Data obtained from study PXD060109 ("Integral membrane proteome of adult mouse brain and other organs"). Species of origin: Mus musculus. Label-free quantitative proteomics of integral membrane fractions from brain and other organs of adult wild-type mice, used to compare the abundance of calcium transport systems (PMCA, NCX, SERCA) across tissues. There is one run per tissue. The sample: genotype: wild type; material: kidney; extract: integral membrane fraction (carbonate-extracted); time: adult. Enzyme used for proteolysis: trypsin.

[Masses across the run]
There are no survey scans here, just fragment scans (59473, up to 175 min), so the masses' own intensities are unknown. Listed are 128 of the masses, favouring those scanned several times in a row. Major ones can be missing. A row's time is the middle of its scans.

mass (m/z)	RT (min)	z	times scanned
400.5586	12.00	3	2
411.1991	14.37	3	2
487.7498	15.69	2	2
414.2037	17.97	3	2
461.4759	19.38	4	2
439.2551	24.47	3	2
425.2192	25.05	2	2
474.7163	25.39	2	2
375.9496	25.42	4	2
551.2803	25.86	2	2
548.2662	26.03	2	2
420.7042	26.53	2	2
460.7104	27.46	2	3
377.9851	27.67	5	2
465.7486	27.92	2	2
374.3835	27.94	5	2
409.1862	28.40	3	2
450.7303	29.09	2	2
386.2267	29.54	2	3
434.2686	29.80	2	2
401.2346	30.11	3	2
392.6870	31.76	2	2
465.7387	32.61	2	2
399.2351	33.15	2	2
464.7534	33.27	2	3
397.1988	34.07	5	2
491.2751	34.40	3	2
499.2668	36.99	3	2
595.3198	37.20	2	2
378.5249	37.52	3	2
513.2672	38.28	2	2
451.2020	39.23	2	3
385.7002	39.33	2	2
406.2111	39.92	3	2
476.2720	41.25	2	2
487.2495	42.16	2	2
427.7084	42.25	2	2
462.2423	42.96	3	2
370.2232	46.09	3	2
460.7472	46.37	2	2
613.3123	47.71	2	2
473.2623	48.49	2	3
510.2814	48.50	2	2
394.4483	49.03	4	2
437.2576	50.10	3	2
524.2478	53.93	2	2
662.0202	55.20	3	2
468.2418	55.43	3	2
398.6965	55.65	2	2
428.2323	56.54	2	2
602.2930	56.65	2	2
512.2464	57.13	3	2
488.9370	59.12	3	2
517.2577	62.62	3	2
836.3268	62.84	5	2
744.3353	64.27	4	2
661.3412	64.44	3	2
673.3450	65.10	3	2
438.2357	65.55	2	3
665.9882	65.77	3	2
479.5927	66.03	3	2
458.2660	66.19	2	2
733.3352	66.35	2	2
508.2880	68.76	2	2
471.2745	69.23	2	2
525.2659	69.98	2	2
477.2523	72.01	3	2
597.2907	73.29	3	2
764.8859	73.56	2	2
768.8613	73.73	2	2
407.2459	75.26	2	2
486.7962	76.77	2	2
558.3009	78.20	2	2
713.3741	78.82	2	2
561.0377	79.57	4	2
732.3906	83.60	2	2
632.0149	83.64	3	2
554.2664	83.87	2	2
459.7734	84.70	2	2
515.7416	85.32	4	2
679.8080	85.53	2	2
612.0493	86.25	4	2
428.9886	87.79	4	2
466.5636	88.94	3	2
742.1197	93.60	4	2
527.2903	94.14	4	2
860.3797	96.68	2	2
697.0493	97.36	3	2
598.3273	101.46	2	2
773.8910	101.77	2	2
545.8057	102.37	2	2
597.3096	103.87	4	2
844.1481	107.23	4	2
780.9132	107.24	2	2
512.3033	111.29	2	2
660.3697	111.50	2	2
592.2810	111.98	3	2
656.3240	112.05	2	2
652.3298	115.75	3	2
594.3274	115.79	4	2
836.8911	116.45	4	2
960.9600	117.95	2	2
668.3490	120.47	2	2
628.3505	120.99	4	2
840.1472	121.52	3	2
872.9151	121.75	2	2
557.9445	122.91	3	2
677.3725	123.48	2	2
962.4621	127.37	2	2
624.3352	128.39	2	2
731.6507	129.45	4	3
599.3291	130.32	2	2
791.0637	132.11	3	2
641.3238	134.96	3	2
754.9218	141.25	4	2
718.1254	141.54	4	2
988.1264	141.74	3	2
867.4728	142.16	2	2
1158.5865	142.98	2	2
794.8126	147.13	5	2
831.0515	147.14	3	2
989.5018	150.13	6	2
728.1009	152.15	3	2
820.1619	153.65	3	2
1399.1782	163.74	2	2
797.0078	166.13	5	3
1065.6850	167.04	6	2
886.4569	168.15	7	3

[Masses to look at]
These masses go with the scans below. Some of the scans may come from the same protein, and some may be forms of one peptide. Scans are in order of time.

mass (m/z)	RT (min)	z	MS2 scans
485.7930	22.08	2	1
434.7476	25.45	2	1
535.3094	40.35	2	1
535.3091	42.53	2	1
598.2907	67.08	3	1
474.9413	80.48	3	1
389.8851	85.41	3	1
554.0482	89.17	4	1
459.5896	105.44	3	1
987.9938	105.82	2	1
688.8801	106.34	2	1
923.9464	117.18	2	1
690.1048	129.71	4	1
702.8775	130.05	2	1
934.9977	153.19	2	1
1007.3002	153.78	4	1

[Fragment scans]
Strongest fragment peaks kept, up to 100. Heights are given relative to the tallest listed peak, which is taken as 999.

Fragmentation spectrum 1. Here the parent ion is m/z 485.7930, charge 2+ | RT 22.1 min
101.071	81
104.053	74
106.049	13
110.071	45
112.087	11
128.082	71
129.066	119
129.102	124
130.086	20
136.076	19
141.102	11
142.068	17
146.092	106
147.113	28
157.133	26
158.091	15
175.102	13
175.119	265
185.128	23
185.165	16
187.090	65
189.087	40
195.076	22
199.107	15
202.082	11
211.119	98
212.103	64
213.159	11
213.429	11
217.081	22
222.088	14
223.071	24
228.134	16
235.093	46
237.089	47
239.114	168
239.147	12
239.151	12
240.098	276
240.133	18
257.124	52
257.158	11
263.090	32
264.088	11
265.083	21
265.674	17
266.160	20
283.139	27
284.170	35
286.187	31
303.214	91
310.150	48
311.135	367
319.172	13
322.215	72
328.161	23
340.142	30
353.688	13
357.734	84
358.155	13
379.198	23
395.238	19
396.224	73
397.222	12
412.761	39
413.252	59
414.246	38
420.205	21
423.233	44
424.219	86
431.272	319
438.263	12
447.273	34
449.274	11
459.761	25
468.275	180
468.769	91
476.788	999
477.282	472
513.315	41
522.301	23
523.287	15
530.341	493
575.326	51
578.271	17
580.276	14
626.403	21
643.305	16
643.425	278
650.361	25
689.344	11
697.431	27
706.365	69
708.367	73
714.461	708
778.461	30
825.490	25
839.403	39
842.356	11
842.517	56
Match: QQALVQKR
Confidence: secure, 99%
Protein: ATP synthase peripheral stalk subunit b, mitochondrial (Atp5pb, Q9CQQ7)
What each peak is: 476.788: precursor-H2O^2; 714.461: y6; 530.341: y4; 477.282: precursor-NH3^2; 311.135: b3-NH3; 431.272: y3; 643.425: y5; 240.098: b2-NH3; 175.119: y1; 239.114: b2-H2O; 303.214: y2; 424.219: b4-NH3; 357.734: y6^2; 101.071: a1; 322.215: y5^2; 413.252: y7-NH3^2; 842.517: y7; 257.124: b2; 310.150: b3-H2O; 423.233: b4-H2O; 513.315: y4-NH3; 414.246: y3-NH3; 286.187: y2-NH3; 778.461: b7-H2O; 697.431: y6-NH3; 157.133: int. AL-CO; 825.490: y7-NH3; 650.361: b6-H2O; 522.301: b5-H2O; 328.161: b3; 185.128: int. AL; 626.403: y5-NH3; 265.674: y4^2; 185.165: int. LV-CO; 228.134: int. VQ; 158.091: y1-NH3; 523.287: b5-NH3; 213.159: int. LV; 112.087: R-NH3 immonium; 257.158: y4-NH3^2

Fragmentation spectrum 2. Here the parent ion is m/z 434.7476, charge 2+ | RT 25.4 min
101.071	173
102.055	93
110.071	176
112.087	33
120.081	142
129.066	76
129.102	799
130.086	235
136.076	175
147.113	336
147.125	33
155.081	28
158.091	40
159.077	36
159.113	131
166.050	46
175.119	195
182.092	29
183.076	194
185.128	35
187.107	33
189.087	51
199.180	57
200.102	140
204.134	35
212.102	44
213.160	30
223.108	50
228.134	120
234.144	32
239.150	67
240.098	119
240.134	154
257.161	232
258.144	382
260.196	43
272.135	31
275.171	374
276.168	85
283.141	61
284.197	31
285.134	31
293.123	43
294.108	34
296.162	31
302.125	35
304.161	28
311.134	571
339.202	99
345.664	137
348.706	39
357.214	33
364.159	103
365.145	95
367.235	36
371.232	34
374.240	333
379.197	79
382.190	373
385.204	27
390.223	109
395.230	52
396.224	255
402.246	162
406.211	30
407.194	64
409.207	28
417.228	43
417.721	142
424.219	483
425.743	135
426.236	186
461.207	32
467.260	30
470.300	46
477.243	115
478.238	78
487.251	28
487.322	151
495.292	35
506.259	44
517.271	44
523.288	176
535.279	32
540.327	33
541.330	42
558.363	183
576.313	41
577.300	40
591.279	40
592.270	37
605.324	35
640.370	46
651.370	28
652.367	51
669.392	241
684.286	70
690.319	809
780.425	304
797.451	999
Match: AQQ(-nh3)ALVQK
Confidence: favoured, 75%
Protein: ATP synthase peripheral stalk subunit b, mitochondrial (Atp5pb, Q9CQQ7), if the peptide is right
What each peak is: 797.451: y7; 129.102: y1-H2O; 311.134: b3; 424.219: int. QQ(-nh3)AL; 258.144: y2-NH3; 275.171: y2; 147.113: y1; 374.240: y3; 780.425: y7-NH3; 669.392: y6; 130.086: y1-NH3; 257.161: y2-H2O; 183.076: b2-NH3; 426.236: precursor-NH3^2; 558.363: y5; 101.071: Q immonium; 487.322: y4; 200.102: b2; 425.743: precursor-H2O^2; 228.134: int. VQ; 240.098: int. QQ(-nh3); 477.243: b5-H2O; 364.159: b4-H2O; 365.145: b4-NH3; 283.141: a3; 395.230: int. Q(-nh3)ALV; 652.367: y6-NH3; 470.300: y4-NH3; 212.102: int. QQ(-nh3)-CO; 293.123: b3-H2O; 541.330: y5-NH3; 576.313: b6-H2O; 577.300: b6-NH3; 185.128: int. AL; 294.108: b3-NH3; 357.214: y3-NH3; 284.197: int. ALV; 296.162: int. Q(-nh3)AL; 213.160: int. LV; 182.092: b2-H2O

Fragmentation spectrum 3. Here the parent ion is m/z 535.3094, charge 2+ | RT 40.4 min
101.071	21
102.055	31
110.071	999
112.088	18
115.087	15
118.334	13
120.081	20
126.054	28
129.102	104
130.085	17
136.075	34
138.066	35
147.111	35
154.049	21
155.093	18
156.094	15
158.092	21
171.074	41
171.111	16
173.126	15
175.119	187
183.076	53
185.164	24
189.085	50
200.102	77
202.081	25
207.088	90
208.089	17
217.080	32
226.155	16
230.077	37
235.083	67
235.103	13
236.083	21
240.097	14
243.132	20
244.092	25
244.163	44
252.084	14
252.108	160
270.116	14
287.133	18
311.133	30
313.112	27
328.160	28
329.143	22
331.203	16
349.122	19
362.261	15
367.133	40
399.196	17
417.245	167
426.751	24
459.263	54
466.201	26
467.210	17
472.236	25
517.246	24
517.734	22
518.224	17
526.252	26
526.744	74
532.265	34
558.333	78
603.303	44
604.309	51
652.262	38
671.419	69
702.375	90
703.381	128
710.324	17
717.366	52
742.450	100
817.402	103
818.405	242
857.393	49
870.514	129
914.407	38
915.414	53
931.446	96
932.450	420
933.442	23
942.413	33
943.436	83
Match: AQQALVQK(fo)R
Confidence: probable, 90%
Protein: ATP synthase peripheral stalk subunit b, mitochondrial (Atp5pb, Q9CQQ7)
What each peak is: 175.119: y1; 870.514: y7; 742.450: y6; 558.333: y4; 200.102: b2; 671.419: y5; 459.263: y3; 183.076: b2-NH3; 311.133: b3-NH3; 328.160: b3; 158.092: y1-NH3; 101.071: Q immonium; 112.088: R-NH3 immonium; 399.196: b4; 331.203: y2

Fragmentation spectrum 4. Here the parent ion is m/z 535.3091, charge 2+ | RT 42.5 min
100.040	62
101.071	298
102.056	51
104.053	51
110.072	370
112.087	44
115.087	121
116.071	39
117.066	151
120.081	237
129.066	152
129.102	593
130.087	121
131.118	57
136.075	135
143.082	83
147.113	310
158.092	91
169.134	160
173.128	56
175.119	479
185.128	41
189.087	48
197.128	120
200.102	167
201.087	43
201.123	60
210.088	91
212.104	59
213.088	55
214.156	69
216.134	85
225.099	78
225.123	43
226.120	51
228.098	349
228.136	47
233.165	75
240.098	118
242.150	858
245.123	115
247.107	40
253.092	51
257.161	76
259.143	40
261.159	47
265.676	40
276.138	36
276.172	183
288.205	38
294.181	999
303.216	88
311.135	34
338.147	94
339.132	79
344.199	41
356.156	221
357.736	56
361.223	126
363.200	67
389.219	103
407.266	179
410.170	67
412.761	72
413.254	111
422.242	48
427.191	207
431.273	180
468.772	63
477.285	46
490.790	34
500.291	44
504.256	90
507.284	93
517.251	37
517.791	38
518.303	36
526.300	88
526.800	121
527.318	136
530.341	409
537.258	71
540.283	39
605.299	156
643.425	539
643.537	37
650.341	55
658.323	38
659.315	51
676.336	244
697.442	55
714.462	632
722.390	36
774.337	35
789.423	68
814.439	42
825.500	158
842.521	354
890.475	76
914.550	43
Compared with scan 1, the neutral mass is about 99.03 Da heavier. The peaks in common include scan 1's y2, y3, y4, y4^2, y5, y6, y6^2 and y7. Shifted by that mass: that scan's b2 to 356.156 (b3 here), b3 to 427.191 (b4 here).
Match: (fo)-AQQALVQKR
Confidence: probable, 85%
Protein: ATP synthase peripheral stalk subunit b, mitochondrial (Atp5pb, Q9CQQ7)
What each peak is: 714.462: y6; 643.425: y5; 175.119: y1; 530.341: y4; 842.521: y7; 228.098: b2; 101.071: Q immonium; 356.156: b3; 427.191: b4; 431.273: y3; 200.102: a2; 825.500: y7-NH3; 526.800: precursor-NH3^2; 413.254: y7-NH3^2; 338.147: b3-H2O; 158.092: y1-NH3; 210.088: b2-H2O; 303.216: y2; 526.300: precursor-H2O^2; 339.132: b3-NH3; 257.161: y4-NH3^2; 410.170: b4-NH3; 100.040: b1; 357.736: y6^2; 697.442: y6-NH3; 477.285: y8-NH3^2; 112.087: R-NH3 immonium; 265.676: y4^2; 540.283: b5

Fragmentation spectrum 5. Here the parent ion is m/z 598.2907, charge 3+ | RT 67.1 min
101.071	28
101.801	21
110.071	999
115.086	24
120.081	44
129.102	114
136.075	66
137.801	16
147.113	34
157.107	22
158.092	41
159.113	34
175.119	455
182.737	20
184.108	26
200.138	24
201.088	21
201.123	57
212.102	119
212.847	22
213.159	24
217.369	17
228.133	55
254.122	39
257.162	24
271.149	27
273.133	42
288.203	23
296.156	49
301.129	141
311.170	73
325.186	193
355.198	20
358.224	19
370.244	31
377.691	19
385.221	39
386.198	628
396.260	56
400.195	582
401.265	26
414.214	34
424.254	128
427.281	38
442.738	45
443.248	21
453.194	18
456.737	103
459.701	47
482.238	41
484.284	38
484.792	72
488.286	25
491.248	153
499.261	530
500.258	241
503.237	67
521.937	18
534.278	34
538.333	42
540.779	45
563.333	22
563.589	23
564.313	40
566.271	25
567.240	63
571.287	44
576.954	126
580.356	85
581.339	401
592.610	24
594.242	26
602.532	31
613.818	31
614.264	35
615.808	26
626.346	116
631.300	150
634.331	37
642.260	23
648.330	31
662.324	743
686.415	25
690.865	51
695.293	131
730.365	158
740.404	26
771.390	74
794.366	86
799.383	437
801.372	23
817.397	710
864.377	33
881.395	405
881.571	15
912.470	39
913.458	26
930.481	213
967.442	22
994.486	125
Match: NRLDYHISVQNM(ox)MR
Confidence: uncertain, 55%
Other possibilities: NRLDYHISVQNMM(ox)R, uncertain, 45%
The fragments leave the site open.
Protein: ATP synthase peripheral stalk subunit b, mitochondrial (Atp5pb, Q9CQQ7)
What each peak is for the first candidate: 110.071: H immonium; 662.324: b5; 817.397: y7-CH4SO; 400.195: b6^2; 499.261: b4; 175.119: y1; 799.383: b6; 881.395: y7; 500.258: b8^2; 930.481: y8-CH4SO; 730.365: y6-CH4SO; 491.248: b8-H2O^2; 631.300: y5-CH4SO; 301.129: int. YH; 695.293: y5; 576.954: precursor-CH4SO^3; 994.486: y8; 456.737: b7^2; 794.366: y6; 771.390: a6; 503.237: y4-CH4SO; 136.075: Y immonium; 567.240: y4; 201.123: int. IS; 228.133: int. VQ; 540.779: b9-H2O^2; 273.133: int. YH-CO; 482.238: b4-NH3; 158.092: y1-NH3; 912.470: b7; 254.122: b2-NH3; 385.221: int. RLD; 634.331: a5; 414.214: int. YHI; 864.377: y7-NH3; 613.818: b10^2; 101.071: Q immonium; 271.149: b2; 184.108: b3-NH3^2; 566.271: y9^2; 592.610: precursor-NH3^3; 200.138: int. VQ-CO; 801.372: b13-NH3^2; 157.107: y1-H2O; 453.194: y3

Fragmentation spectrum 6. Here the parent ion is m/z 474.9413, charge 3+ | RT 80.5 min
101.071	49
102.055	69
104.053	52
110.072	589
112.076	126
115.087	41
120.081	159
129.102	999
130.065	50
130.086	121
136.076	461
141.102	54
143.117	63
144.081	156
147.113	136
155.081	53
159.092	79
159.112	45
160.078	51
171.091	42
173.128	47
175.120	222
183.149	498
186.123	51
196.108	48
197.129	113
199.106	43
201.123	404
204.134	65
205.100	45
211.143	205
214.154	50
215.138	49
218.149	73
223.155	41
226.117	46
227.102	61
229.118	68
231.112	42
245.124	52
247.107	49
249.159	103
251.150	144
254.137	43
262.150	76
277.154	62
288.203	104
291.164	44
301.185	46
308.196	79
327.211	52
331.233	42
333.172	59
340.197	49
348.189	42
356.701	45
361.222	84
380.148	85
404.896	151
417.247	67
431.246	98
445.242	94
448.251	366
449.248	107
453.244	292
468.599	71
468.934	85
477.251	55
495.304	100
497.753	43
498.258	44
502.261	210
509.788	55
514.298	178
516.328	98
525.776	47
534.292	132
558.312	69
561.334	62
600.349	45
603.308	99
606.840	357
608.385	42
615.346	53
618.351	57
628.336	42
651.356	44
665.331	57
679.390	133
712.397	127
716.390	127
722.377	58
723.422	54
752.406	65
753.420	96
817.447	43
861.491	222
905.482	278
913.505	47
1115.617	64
Match: PLPPLPEYGGKVR
Confidence: secure, 99%
Protein: ATP synthase peripheral stalk subunit b, mitochondrial (Atp5pb, Q9CQQ7)
What each peak is: 183.149: a2; 136.076: Y immonium; 606.840: y11^2; 453.244: y8^2; 905.482: y8; 175.120: y1; 211.143: b2; 404.896: y11^3; 679.390: y6; 534.292: int. PPLPE; 516.328: y5; 468.934: precursor-H2O^3; 308.196: b3; 558.312: y10^2; 102.055: E immonium; 1115.617: y10; 509.788: y9^2; 340.197: y6^2

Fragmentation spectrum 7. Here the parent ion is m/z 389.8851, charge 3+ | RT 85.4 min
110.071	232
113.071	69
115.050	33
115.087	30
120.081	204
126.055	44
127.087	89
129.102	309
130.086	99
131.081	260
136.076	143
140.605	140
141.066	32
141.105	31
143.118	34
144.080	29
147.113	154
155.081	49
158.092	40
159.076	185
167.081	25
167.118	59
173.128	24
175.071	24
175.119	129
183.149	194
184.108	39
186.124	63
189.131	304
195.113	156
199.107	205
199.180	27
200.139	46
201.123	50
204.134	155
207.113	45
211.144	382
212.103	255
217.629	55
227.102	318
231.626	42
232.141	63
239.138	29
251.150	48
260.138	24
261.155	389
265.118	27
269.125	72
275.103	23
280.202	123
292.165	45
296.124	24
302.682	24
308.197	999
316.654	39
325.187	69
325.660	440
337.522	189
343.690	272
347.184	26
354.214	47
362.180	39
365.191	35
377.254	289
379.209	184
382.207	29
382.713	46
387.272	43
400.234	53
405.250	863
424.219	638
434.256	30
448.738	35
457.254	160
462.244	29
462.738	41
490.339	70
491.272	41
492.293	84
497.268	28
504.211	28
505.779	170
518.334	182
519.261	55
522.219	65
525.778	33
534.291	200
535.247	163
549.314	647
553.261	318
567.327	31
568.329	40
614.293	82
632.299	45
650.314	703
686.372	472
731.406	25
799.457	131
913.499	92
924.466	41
Against scan 6, this peptide measures about 255.17 Da lighter. The peaks in common include scan 6's b2 and b3. Shifted by that mass, divided by the ion's charge: that scan's y5 to 261.155 (y3 here), y6 to 424.219 (y4 here), y8 to 650.314 (y6 here), y8^2 to 325.660 (y6^2 here), y9^2 to 382.207 (y7^2 here).
Match: PLPPLPEYGGK
Confidence: secure, 99%
Protein: ATP synthase peripheral stalk subunit b, mitochondrial (Atp5pb, Q9CQQ7)
What each peak is: 308.197: b3; 405.250: b4; 650.314: y6; 424.219: y4; 325.660: y6^2; 261.155: y3; 211.144: b2; 553.261: y5; 227.102: int. PE; 129.102: y1-H2O; 377.254: a4; 131.081: y3^2; 199.107: int. PE-CO; 534.291: int. PPLPE; 183.149: a2; 518.334: b5; 535.247: y5-H2O; 195.113: int. PP; 204.134: y2; 147.113: y1; 136.076: Y immonium; 280.202: a3; 130.086: y1-NH3; 490.339: a5; 186.124: y2-H2O; 167.118: int. PP-CO; 632.299: y6-H2O; 316.654: y6-H2O^2; 115.050: int. GG; 382.207: y7^2; 504.211: int. PEYGG

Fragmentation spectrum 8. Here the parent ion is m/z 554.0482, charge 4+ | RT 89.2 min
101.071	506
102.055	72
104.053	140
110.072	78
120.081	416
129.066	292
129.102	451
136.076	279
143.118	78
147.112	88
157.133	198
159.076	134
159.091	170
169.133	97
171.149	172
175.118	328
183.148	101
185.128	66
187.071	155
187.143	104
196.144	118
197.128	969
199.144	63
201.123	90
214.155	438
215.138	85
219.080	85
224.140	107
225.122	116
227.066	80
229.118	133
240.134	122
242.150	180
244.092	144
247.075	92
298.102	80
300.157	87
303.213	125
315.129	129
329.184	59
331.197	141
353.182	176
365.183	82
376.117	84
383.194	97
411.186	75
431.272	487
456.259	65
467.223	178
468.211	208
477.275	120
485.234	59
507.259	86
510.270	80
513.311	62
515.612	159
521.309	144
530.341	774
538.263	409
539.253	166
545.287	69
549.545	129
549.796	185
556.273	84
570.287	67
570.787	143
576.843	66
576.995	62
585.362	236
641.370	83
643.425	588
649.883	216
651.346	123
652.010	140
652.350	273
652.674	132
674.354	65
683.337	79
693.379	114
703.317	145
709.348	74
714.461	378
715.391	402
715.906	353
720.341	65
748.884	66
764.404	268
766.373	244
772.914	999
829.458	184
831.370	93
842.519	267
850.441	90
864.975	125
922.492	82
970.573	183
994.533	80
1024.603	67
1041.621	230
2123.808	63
Relative to scan 1, the neutral mass is about 1242.59 Da heavier. Shared peaks include scan 1's y1, y2, y3, y4, y5, y6 and y7.
Match: QIQDAIDMEKAQQALVQKR
Confidence: secure, 99%
Protein: ATP synthase peripheral stalk subunit b, mitochondrial (Atp5pb, Q9CQQ7)
What each peak is: 772.914: y13^2; 530.341: y4; 643.425: y5; 101.071: a1; 431.272: y3; 214.155: a2; 538.263: b5-H2O; 715.391: y12^2; 714.461: y6; 175.118: y1; 764.404: y13-NH3^2; 842.519: y7; 766.373: b7-H2O; 585.362: y10^2; 1041.621: y9; 649.883: y11^2; 468.211: b4-NH3; 157.133: int. AI-CO; 549.796: precursor-NH3^4; 829.458: y14^2; 970.573: y8; 242.150: b2; 467.223: b4-H2O; 353.182: b3-NH3; 539.253: b5-NH3; 515.612: y13^3; 187.071: int. DA; 521.309: y9^2; 244.092: int. QD; 104.053: M immonium; 159.076: int. DA-CO; 229.118: int. ID; 549.545: precursor-H2O^4; 315.129: int. QDA; 303.213: y2; 864.975: y15^2; 651.346: b6-H2O; 477.275: y12^3; 225.122: b2-NH3; 224.140: b2-H2O; 247.075: int. DM; 201.123: int. ID-CO; 300.157: int. DAI; 219.080: int. DM-CO; 376.117: int. DME; 556.273: b5; 641.370: y11-NH3^2; 922.492: y16^2; 102.055: E immonium; 1024.603: y9-NH3; 576.843: y10-NH3^2; 185.128: int. AI; 456.259: int. KAQQ; 513.311: y4-NH3; 576.995: y15^3; 329.184: int. EKA; 485.234: b4

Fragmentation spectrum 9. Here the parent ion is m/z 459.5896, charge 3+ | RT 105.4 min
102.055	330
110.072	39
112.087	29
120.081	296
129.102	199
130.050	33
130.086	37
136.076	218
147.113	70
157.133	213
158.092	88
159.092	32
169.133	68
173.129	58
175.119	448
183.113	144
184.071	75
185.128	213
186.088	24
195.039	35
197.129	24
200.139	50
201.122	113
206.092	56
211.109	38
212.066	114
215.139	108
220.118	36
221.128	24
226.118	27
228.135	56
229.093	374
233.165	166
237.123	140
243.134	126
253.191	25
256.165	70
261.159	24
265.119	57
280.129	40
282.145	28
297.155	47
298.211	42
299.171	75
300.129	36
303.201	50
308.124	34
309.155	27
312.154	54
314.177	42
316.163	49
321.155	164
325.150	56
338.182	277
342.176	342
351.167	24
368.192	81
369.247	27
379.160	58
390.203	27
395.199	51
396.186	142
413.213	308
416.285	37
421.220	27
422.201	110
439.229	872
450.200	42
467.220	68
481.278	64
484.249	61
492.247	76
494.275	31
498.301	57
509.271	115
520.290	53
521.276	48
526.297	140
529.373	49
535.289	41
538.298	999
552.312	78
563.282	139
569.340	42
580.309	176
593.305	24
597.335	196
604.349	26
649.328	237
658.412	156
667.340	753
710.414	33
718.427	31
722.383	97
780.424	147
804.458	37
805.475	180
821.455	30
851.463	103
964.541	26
Match: NNIALALEVTYR
Confidence: secure, 99%
Protein: ATP synthase peripheral stalk subunit b, mitochondrial (Atp5pb, Q9CQQ7)
What each peak is: 538.298: y4; 439.229: y3; 667.340: y5; 175.119: y1; 229.093: b2; 342.176: b3; 102.055: E immonium; 413.213: b4; 338.182: y2; 649.328: y5-H2O; 136.076: Y immonium; 157.133: int. IA-CO; 185.128: int. IA; 597.335: b6; 580.309: b6-NH3; 321.155: y2-NH3; 780.424: y6; 183.113: int. VT-H2O; 396.186: b4-NH3; 526.297: b5; 237.123: int. TY-CO; 243.134: int. LE; 509.271: b5-NH3; 212.066: b2-NH3; 201.122: int. VT; 422.201: y3-NH3; 215.139: int. LE-CO; 851.463: y7; 158.092: y1-NH3; 299.171: int. NIA; 256.165: int. ALA; 173.129: int. VT-CO; 265.119: int. TY; 498.301: a5; 325.150: b3-NH3; 228.135: int. NI; 520.290: y4-H2O; 395.199: b4-H2O; 200.139: int. NI-CO; 521.276: y4-NH3; 298.211: int. IAL; 569.340: a6; 220.118: y3^2; 710.414: b7; 821.455: b8-H2O; 112.087: R-NH3 immonium; 421.220: y3-H2O; 369.247: int. IALA; 964.541: y8

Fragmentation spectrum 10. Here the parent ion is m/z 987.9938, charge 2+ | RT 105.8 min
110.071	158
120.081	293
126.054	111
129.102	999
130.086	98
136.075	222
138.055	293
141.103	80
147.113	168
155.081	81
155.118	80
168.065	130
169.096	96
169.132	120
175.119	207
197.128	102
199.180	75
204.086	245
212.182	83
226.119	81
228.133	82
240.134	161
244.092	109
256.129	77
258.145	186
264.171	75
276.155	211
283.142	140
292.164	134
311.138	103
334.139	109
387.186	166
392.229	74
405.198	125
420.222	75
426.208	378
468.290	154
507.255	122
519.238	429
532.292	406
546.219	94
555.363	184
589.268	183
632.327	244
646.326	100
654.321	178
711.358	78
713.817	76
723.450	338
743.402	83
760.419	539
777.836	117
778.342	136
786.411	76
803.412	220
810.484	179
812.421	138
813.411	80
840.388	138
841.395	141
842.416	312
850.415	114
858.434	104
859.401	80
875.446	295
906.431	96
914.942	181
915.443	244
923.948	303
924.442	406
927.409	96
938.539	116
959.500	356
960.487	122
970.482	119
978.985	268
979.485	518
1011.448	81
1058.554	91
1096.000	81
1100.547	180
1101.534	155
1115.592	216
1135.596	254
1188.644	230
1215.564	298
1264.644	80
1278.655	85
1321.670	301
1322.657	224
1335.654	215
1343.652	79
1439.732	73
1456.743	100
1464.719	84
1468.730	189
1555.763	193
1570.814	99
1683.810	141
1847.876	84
Match: KYGASFGEFIDKLNEEK
Confidence: secure, 99%
Protein: ATP synthase peripheral stalk subunit b, mitochondrial (Atp5pb, Q9CQQ7)
What each peak is: 129.102: y1-H2O; 760.419: y6; 979.485: precursor-NH3^2; 519.238: y4; 924.442: y16^2+i; 842.416: y15^2; 923.948: y16^2; 1321.670: y11; 1215.564: b11; 875.446: y7; 120.081: F immonium; 978.985: precursor-H2O^2; 1135.596: y9; 915.443: y16-NH3^2; 632.327: y5; 136.075: Y immonium; 276.155: y2; 1555.763: y13; 1468.730: y12; 258.145: y2-H2O; 914.942: b16^2; 1100.547: b10; 654.321: b6; 147.113: y1; 387.186: y3-H2O; 1683.810: y15; 841.395: b8+i; 840.388: b8; 292.164: b2; 405.198: y3; 507.255: b5; 850.415: b15^2; 244.092: int. NE; 334.139: int. FGE; 858.434: y7-NH3; 1456.743: b13; 130.086: y1-NH3; 906.431: b16-NH3^2; 743.402: y6-NH3; 228.133: int. LN; 1264.644: y10; 1343.652: b12; 264.171: a2; 420.222: b4; 392.229: a4; 1439.732: b13-NH3

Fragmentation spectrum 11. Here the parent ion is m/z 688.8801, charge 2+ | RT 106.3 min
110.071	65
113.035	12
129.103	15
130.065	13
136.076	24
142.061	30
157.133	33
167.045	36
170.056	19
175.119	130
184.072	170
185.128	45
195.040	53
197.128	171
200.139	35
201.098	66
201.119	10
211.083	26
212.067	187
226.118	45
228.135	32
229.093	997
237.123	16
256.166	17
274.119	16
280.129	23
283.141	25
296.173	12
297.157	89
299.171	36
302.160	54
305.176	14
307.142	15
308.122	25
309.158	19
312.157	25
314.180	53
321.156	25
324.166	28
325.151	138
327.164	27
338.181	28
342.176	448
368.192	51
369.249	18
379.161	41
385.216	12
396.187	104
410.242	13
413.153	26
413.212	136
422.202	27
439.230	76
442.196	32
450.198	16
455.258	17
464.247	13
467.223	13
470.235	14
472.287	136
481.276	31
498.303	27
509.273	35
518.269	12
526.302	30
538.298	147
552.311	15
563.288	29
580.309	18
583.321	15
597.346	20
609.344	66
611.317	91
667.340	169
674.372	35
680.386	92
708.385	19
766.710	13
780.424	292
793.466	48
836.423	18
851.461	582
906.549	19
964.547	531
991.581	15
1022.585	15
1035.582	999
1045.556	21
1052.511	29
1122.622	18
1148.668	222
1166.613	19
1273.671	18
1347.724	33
The same neutral mass as scan 9, in a different charge state. Recurring here: that scan's y1, y2, y3, y4, y5, y6, y7 and y8.
Match: NNIALALEVTYR
Confidence: secure, 99%
Protein: ATP synthase peripheral stalk subunit b, mitochondrial (Atp5pb, Q9CQQ7)
What each peak is: 1035.582: y9; 229.093: b2; 851.461: y7; 964.547: y8; 342.176: b3; 780.424: y6; 1148.668: y10; 212.067: b2-NH3; 667.340: y5; 538.298: y4; 325.151: b3-NH3; 413.212: b4; 175.119: y1; 396.187: b4-NH3; 439.230: y3; 201.098: a2; 314.180: a3; 185.128: int. IA; 299.171: int. NIA; 509.273: b5-NH3; 200.139: int. NI-CO; 157.133: int. IA-CO; 228.135: int. NI; 526.302: b5; 338.181: y2; 324.166: b3-H2O; 422.202: y3-NH3; 498.303: a5; 211.083: b2-H2O; 321.156: y2-NH3; 136.076: Y immonium; 580.309: b6-NH3; 369.249: int. IALA; 256.166: int. ALA; 385.216: a4

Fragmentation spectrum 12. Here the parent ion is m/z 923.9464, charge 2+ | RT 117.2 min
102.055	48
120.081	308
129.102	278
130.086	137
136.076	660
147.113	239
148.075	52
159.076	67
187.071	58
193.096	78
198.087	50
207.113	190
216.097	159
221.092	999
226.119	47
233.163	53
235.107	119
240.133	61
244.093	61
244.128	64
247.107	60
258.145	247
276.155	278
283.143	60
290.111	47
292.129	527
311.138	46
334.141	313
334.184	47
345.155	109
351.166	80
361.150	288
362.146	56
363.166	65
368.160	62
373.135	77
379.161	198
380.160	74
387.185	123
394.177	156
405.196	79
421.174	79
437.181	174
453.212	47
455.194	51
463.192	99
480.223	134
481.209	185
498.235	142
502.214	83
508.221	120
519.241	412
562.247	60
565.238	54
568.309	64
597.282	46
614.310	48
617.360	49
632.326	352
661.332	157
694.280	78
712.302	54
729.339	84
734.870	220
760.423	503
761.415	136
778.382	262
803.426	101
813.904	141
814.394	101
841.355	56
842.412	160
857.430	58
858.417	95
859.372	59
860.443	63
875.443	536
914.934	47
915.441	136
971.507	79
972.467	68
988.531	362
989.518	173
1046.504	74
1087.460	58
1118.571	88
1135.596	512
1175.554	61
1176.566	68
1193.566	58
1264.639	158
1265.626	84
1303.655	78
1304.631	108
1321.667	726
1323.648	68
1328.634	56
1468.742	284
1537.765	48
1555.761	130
Relative to scan 10, this peptide measures about 128.09 Da lighter. Shared peaks include scan 10's y6, y7, y9, y10, y11, y12, y13 and y15^2. Shifted by that mass: scan 10's b4 to 292.129 (b3 here), b5 to 379.161 (b4 here), b8 to 712.302 (b7 here), b11 to 1087.460 (b10 here), b13 to 1328.634 (b12 here).
Match: YGASFGEFIDKLNEEK
Confidence: secure, 99%
Protein: ATP synthase peripheral stalk subunit b, mitochondrial (Atp5pb, Q9CQQ7)
What each peak is: 221.092: b2; 1321.667: y11; 136.076: Y immonium; 875.443: y7; 292.129: b3; 1135.596: y9; 760.423: y6; 519.241: y4; 988.531: y8; 632.326: y5; 334.141: int. FGE; 120.081: F immonium; 361.150: b4-H2O; 1468.742: y12; 276.155: y2; 129.102: y1-H2O; 778.382: y13^2; 258.145: y2-H2O; 147.113: y1; 734.870: y12^2; 379.161: b4; 207.113: int. SF-CO; 481.209: int. FGEF; 842.412: y15^2; 216.097: int. GAS; 1264.639: y10; 661.332: y11^2; 813.904: y14^2; 130.086: y1-NH3; 915.441: precursor-NH3^2; 1555.761: y13; 387.185: y3-H2O; 508.221: b5-H2O; 235.107: int. SF; 1304.631: y11-NH3; 858.417: y7-NH3; 1118.571: y9-NH3; 502.214: y4-NH3; 351.166: a4; 421.174: int. SFGE; 405.196: y3; 971.507: y8-NH3; 193.096: a2; 694.280: b7-H2O; 1303.655: y11-H2O; 373.135: int. NEE; 159.076: int. AS; 363.166: int. GASF; 568.309: y9^2; 244.128: int. DK; 244.093: int. NE; 859.372: b8; 857.430: y7-H2O; 187.071: int. GE; 1087.460: b10; 1328.634: b12; 841.355: b8-H2O; 565.238: b6-H2O; 712.302: b7; 198.087: int. GAS-H2O; 102.055: E immonium; 614.310: y5-H2O; 1537.765: y13-H2O; 914.934: precursor-H2O^2

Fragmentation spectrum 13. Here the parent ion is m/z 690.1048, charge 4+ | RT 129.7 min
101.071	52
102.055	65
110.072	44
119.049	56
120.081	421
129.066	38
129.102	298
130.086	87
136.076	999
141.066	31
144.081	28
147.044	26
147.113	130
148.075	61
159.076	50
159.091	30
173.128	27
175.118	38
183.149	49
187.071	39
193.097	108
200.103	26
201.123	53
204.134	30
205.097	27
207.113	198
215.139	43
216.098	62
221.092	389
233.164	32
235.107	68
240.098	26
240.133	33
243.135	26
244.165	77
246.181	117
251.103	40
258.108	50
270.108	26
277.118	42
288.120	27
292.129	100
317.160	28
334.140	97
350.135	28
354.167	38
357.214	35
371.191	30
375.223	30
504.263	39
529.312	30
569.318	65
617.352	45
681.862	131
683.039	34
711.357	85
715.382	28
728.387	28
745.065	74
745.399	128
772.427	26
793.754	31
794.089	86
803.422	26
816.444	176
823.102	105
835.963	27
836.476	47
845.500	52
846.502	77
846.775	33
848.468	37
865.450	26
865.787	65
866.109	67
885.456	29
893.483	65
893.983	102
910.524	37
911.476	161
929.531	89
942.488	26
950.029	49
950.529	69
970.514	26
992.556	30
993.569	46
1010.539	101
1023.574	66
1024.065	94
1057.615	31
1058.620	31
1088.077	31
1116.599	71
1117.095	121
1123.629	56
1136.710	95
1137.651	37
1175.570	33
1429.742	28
Relative to scan 12, this peptide measures about 910.51 Da heavier. Shared peaks include that scan's b2, b3 and y1. Shifted by that mass, divided by the ion's charge: scan 12's y4 to 1429.742 (y12 here), y9^2 to 1023.574 (y17^2 here), y11^2 to 1116.599 (y19^2 here).
Match: YGASFGEFIDKLNEEKIAQLEEVK
Confidence: secure, 99%
Protein: ATP synthase peripheral stalk subunit b, mitochondrial (Atp5pb, Q9CQQ7)
What each peak is: 136.076: Y immonium; 120.081: F immonium; 221.092: b2; 129.102: y1-H2O; 207.113: int. SF-CO; 816.444: y7; 147.113: y1; 745.399: y6; 1117.095: y19^2+i; 246.181: y2; 193.097: a2; 893.983: y15^2+i; 292.129: b3; 334.140: int. FGE; 929.531: y8; 130.086: y1-NH3; 794.089: y20^3+i; 1116.599: y19^2; 950.529: y16^2+i; 235.107: int. SF; 1023.574: y17^2; 893.483: y15^2; 865.787: y23^3+i; 102.055: E immonium; 216.098: int. GAS; 101.071: Q immonium; 159.076: int. AS; 950.029: y16^2; 617.352: y5; 215.139: int. LE-CO; 277.118: int. EF; 504.263: y4; 187.071: int. GE; 129.066: int. GA; 357.214: y3-H2O; 1058.620: y9+i; 793.754: y20^3; 1088.077: y18^2; 141.066: int. AS-H2O; 1057.615: y9; 371.191: int. QLE; 529.312: y9^2; 375.223: y3; 715.382: y12^2; 1429.742: y12; 728.387: y6-NH3; 835.963: y14^2; 205.097: int. FG; 865.450: y23^3; 200.103: int. AQ; 243.135: int. LE

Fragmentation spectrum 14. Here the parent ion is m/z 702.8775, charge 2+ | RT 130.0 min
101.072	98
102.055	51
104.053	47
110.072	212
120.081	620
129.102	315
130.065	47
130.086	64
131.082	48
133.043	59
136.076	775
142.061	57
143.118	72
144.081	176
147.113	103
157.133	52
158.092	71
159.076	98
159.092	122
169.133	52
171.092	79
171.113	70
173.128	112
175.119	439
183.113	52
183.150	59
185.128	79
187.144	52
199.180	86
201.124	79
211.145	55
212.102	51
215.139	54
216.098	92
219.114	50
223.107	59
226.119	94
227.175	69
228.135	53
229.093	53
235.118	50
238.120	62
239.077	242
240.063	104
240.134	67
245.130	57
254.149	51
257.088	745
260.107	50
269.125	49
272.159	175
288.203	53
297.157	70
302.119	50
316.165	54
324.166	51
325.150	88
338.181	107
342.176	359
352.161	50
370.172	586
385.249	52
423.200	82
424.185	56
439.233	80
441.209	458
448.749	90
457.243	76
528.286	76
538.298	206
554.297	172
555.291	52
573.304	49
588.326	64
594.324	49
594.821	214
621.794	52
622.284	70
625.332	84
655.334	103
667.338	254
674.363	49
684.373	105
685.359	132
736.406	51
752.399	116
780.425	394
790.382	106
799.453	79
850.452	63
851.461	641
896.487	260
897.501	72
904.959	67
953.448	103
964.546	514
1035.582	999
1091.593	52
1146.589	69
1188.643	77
Relative to scan 9, this peptide measures about 27.99 Da heavier. Recurring here: that scan's y1, y2, y3, y4, y5, y6, y7 and y8. Shifted by that mass: scan 9's b2 to 257.088, b3 to 370.172, b4 to 441.209, b5 to 554.297, b6 to 625.332.
Match: (fo)-NNIALALEVTYR
Confidence: favoured, 70%
Protein: ATP synthase peripheral stalk subunit b, mitochondrial (Atp5pb, Q9CQQ7), if the peptide is right
What each peak is: 1035.582: y9; 136.076: Y immonium; 257.088: b2; 851.461: y7; 370.172: b3; 964.546: y8; 441.209: b4; 175.119: y1; 780.425: y6; 342.176: a3; 667.338: y5; 239.077: b2-H2O; 538.298: y4; 554.297: b5; 173.128: int. VT-CO; 338.181: y2; 240.063: b2-NH3; 625.332: b6; 423.200: b4-H2O; 439.233: y3; 201.124: int. VT; 185.128: int. IA; 158.092: y1-NH3; 424.185: b4-NH3; 229.093: a2; 228.135: int. NI; 157.133: int. IA-CO; 183.113: int. VT-H2O; 102.055: E immonium; 352.161: b3-H2O

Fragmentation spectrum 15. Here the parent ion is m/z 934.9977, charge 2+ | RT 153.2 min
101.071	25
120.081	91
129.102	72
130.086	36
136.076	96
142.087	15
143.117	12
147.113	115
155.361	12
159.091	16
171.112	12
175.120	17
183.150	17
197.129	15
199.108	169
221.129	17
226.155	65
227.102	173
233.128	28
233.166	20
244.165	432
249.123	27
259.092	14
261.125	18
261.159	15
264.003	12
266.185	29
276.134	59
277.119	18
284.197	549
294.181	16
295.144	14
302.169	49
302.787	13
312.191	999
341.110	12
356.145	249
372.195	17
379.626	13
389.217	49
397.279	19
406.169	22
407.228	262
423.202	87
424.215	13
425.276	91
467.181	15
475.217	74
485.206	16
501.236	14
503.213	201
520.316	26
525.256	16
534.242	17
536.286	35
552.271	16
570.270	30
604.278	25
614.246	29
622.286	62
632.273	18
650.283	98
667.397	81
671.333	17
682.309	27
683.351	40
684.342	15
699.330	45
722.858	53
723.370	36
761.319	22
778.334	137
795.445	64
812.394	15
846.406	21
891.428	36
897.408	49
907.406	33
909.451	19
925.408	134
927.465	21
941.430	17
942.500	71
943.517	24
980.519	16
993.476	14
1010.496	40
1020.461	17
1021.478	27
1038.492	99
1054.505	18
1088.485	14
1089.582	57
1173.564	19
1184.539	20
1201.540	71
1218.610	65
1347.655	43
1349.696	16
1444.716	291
Match: (fo)-LGLIPEEFFQFLYPK
Confidence: probable, 85%
Protein: ATP synthase peripheral stalk subunit b, mitochondrial (Atp5pb, Q9CQQ7)
What each peak is: 312.191: b3; 284.197: a3; 244.165: y2; 1444.716: y11; 407.228: y3; 356.145: int. PEE; 503.213: int. PEEF; 227.102: int. PE; 199.108: b2; 147.113: y1; 650.283: int. PEEFF; 136.076: Y immonium; 120.081: F immonium; 425.276: b4; 423.202: int. FFQ; 129.102: y1-H2O; 942.500: y7; 1218.610: y9; 226.155: y2-H2O; 795.445: y6; 276.134: int. FQ; 1089.582: y8; 722.858: y11^2; 389.217: y3-H2O; 1347.655: y10; 130.086: y1-NH3; 536.286: int. FQFL; 570.270: int. FFQF; 233.128: int. YP-CO; 249.123: int. EF-CO; 520.316: y4; 101.071: Q immonium; 927.465: b8; 233.166: int. FL-CO; 397.279: a4; 277.119: int. EF; 261.125: int. YP; 1349.696: b11; 294.181: b3-H2O; 142.087: b1; 261.159: int. FL; 295.144: int. FF; 259.092: int. EE; 171.112: a2

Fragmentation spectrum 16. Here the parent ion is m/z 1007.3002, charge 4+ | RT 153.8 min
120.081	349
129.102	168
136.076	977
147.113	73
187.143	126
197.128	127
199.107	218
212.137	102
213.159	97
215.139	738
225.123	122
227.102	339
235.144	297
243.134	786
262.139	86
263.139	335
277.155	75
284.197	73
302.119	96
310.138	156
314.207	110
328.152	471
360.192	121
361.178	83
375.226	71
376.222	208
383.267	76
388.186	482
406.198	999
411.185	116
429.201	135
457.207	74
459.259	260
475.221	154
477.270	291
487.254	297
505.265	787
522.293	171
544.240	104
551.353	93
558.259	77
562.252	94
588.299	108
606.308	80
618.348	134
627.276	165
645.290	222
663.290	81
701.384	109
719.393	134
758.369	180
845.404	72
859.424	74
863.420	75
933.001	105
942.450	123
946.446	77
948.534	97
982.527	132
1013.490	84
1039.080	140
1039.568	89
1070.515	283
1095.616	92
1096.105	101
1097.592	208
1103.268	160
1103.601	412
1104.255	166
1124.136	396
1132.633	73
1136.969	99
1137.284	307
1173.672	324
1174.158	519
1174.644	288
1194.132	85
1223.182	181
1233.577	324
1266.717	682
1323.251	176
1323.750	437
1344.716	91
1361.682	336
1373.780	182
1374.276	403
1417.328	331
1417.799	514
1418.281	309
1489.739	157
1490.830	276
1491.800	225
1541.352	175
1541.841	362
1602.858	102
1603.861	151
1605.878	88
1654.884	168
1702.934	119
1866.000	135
Match: EIYVITPETFSTISVVGLIVYVIKKYGASFGEFIDK
Confidence: secure, 99%
Protein: ATP synthase peripheral stalk subunit b, mitochondrial (Atp5pb, Q9CQQ7)
What each peak is: 406.198: b3; 136.076: Y immonium; 505.265: b4; 243.134: b2; 215.139: a2; 1266.717: y23^2; 388.186: b3-H2O; 328.152: int. TPE; 1323.750: y24^2+i; 1103.601: y30^3+i; 1374.276: y25^2+i; 1124.136: y20^2; 1541.841: y28^2+i; 120.081: F immonium; 227.102: int. PE; 1361.682: y12; 263.139: int. YV; 1173.672: y21^2; 1233.577: y11; 235.144: int. YV-CO; 487.254: b4-H2O; 477.270: a4; 1174.644: y32^3; 1070.515: y10; 1490.830: y27^2; 199.107: int. TP; 376.222: int. IYV; 1373.780: y25^2; 1223.182: y22^2; 1323.251: y24^2; 1541.352: y28^2; 522.293: y4; 129.102: y1-H2O; 1103.268: y30^3; 1489.739: y13; 310.138: int. TPE-H2O; 475.221: int. PETF; 1603.861: y14+i; 1039.080: y18^2; 429.201: int. TPET; 618.348: b5; 719.393: b6; 982.527: y17^2; 942.450: y8; 225.123: b2-H2O; 314.207: int. VIT; 701.384: b6-H2O; 933.001: y16^2; 1602.858: y14; 1136.969: y31^3; 213.159: int. VI; 562.252: int. PETFS; 1095.616: y19^2; 1605.878: y29^2; 262.139: y2; 1013.490: y9; 383.267: int. VGLI; 277.155: int. IY; 147.113: y1; 284.197: int. GLI; 375.226: y3

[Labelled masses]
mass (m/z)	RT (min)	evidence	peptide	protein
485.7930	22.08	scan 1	QQALVQKR	Atp5pb
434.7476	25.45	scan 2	AQQ(-nh3)ALVQK (uncertain)	Atp5pb, if the peptide is right
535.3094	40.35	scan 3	AQQALVQK(fo)R	Atp5pb
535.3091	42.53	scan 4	(fo)-AQQALVQKR	Atp5pb
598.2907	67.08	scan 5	NRLDYHISVQNM(ox)MR (site uncertain)	Atp5pb
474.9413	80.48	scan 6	PLPPLPEYGGKVR	Atp5pb
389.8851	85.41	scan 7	PLPPLPEYGGK	Atp5pb
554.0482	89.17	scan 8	QIQDAIDMEKAQQALVQKR	Atp5pb
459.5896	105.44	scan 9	NNIALALEVTYR	Atp5pb
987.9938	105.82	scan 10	KYGASFGEFIDKLNEEK	Atp5pb
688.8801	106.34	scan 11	NNIALALEVTYR	Atp5pb
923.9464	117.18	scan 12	YGASFGEFIDKLNEEK	Atp5pb
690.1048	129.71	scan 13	YGASFGEFIDKLNEEKIAQLEEVK	Atp5pb
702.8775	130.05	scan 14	(fo)-NNIALALEVTYR (uncertain)	Atp5pb, if the peptide is right
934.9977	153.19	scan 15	(fo)-LGLIPEEFFQFLYPK	Atp5pb
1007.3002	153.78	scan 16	EIYVITPETFSTISVVGLIVYVIKKYGASFGEFIDK	Atp5pb

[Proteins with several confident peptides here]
- Scans 1, 3, 4, 5, 6, 7, 8, 9, 10, 11, 12, 13, 15 and 16: 12 peptides of ATP synthase peripheral stalk subunit b, mitochondrial (Atp5pb, Q9CQQ7). These scans cover residues 43-70, 91-139, 145-163, 172-183 and 195-208 of its 256 residues. Scans 2 and 14 may belong here too.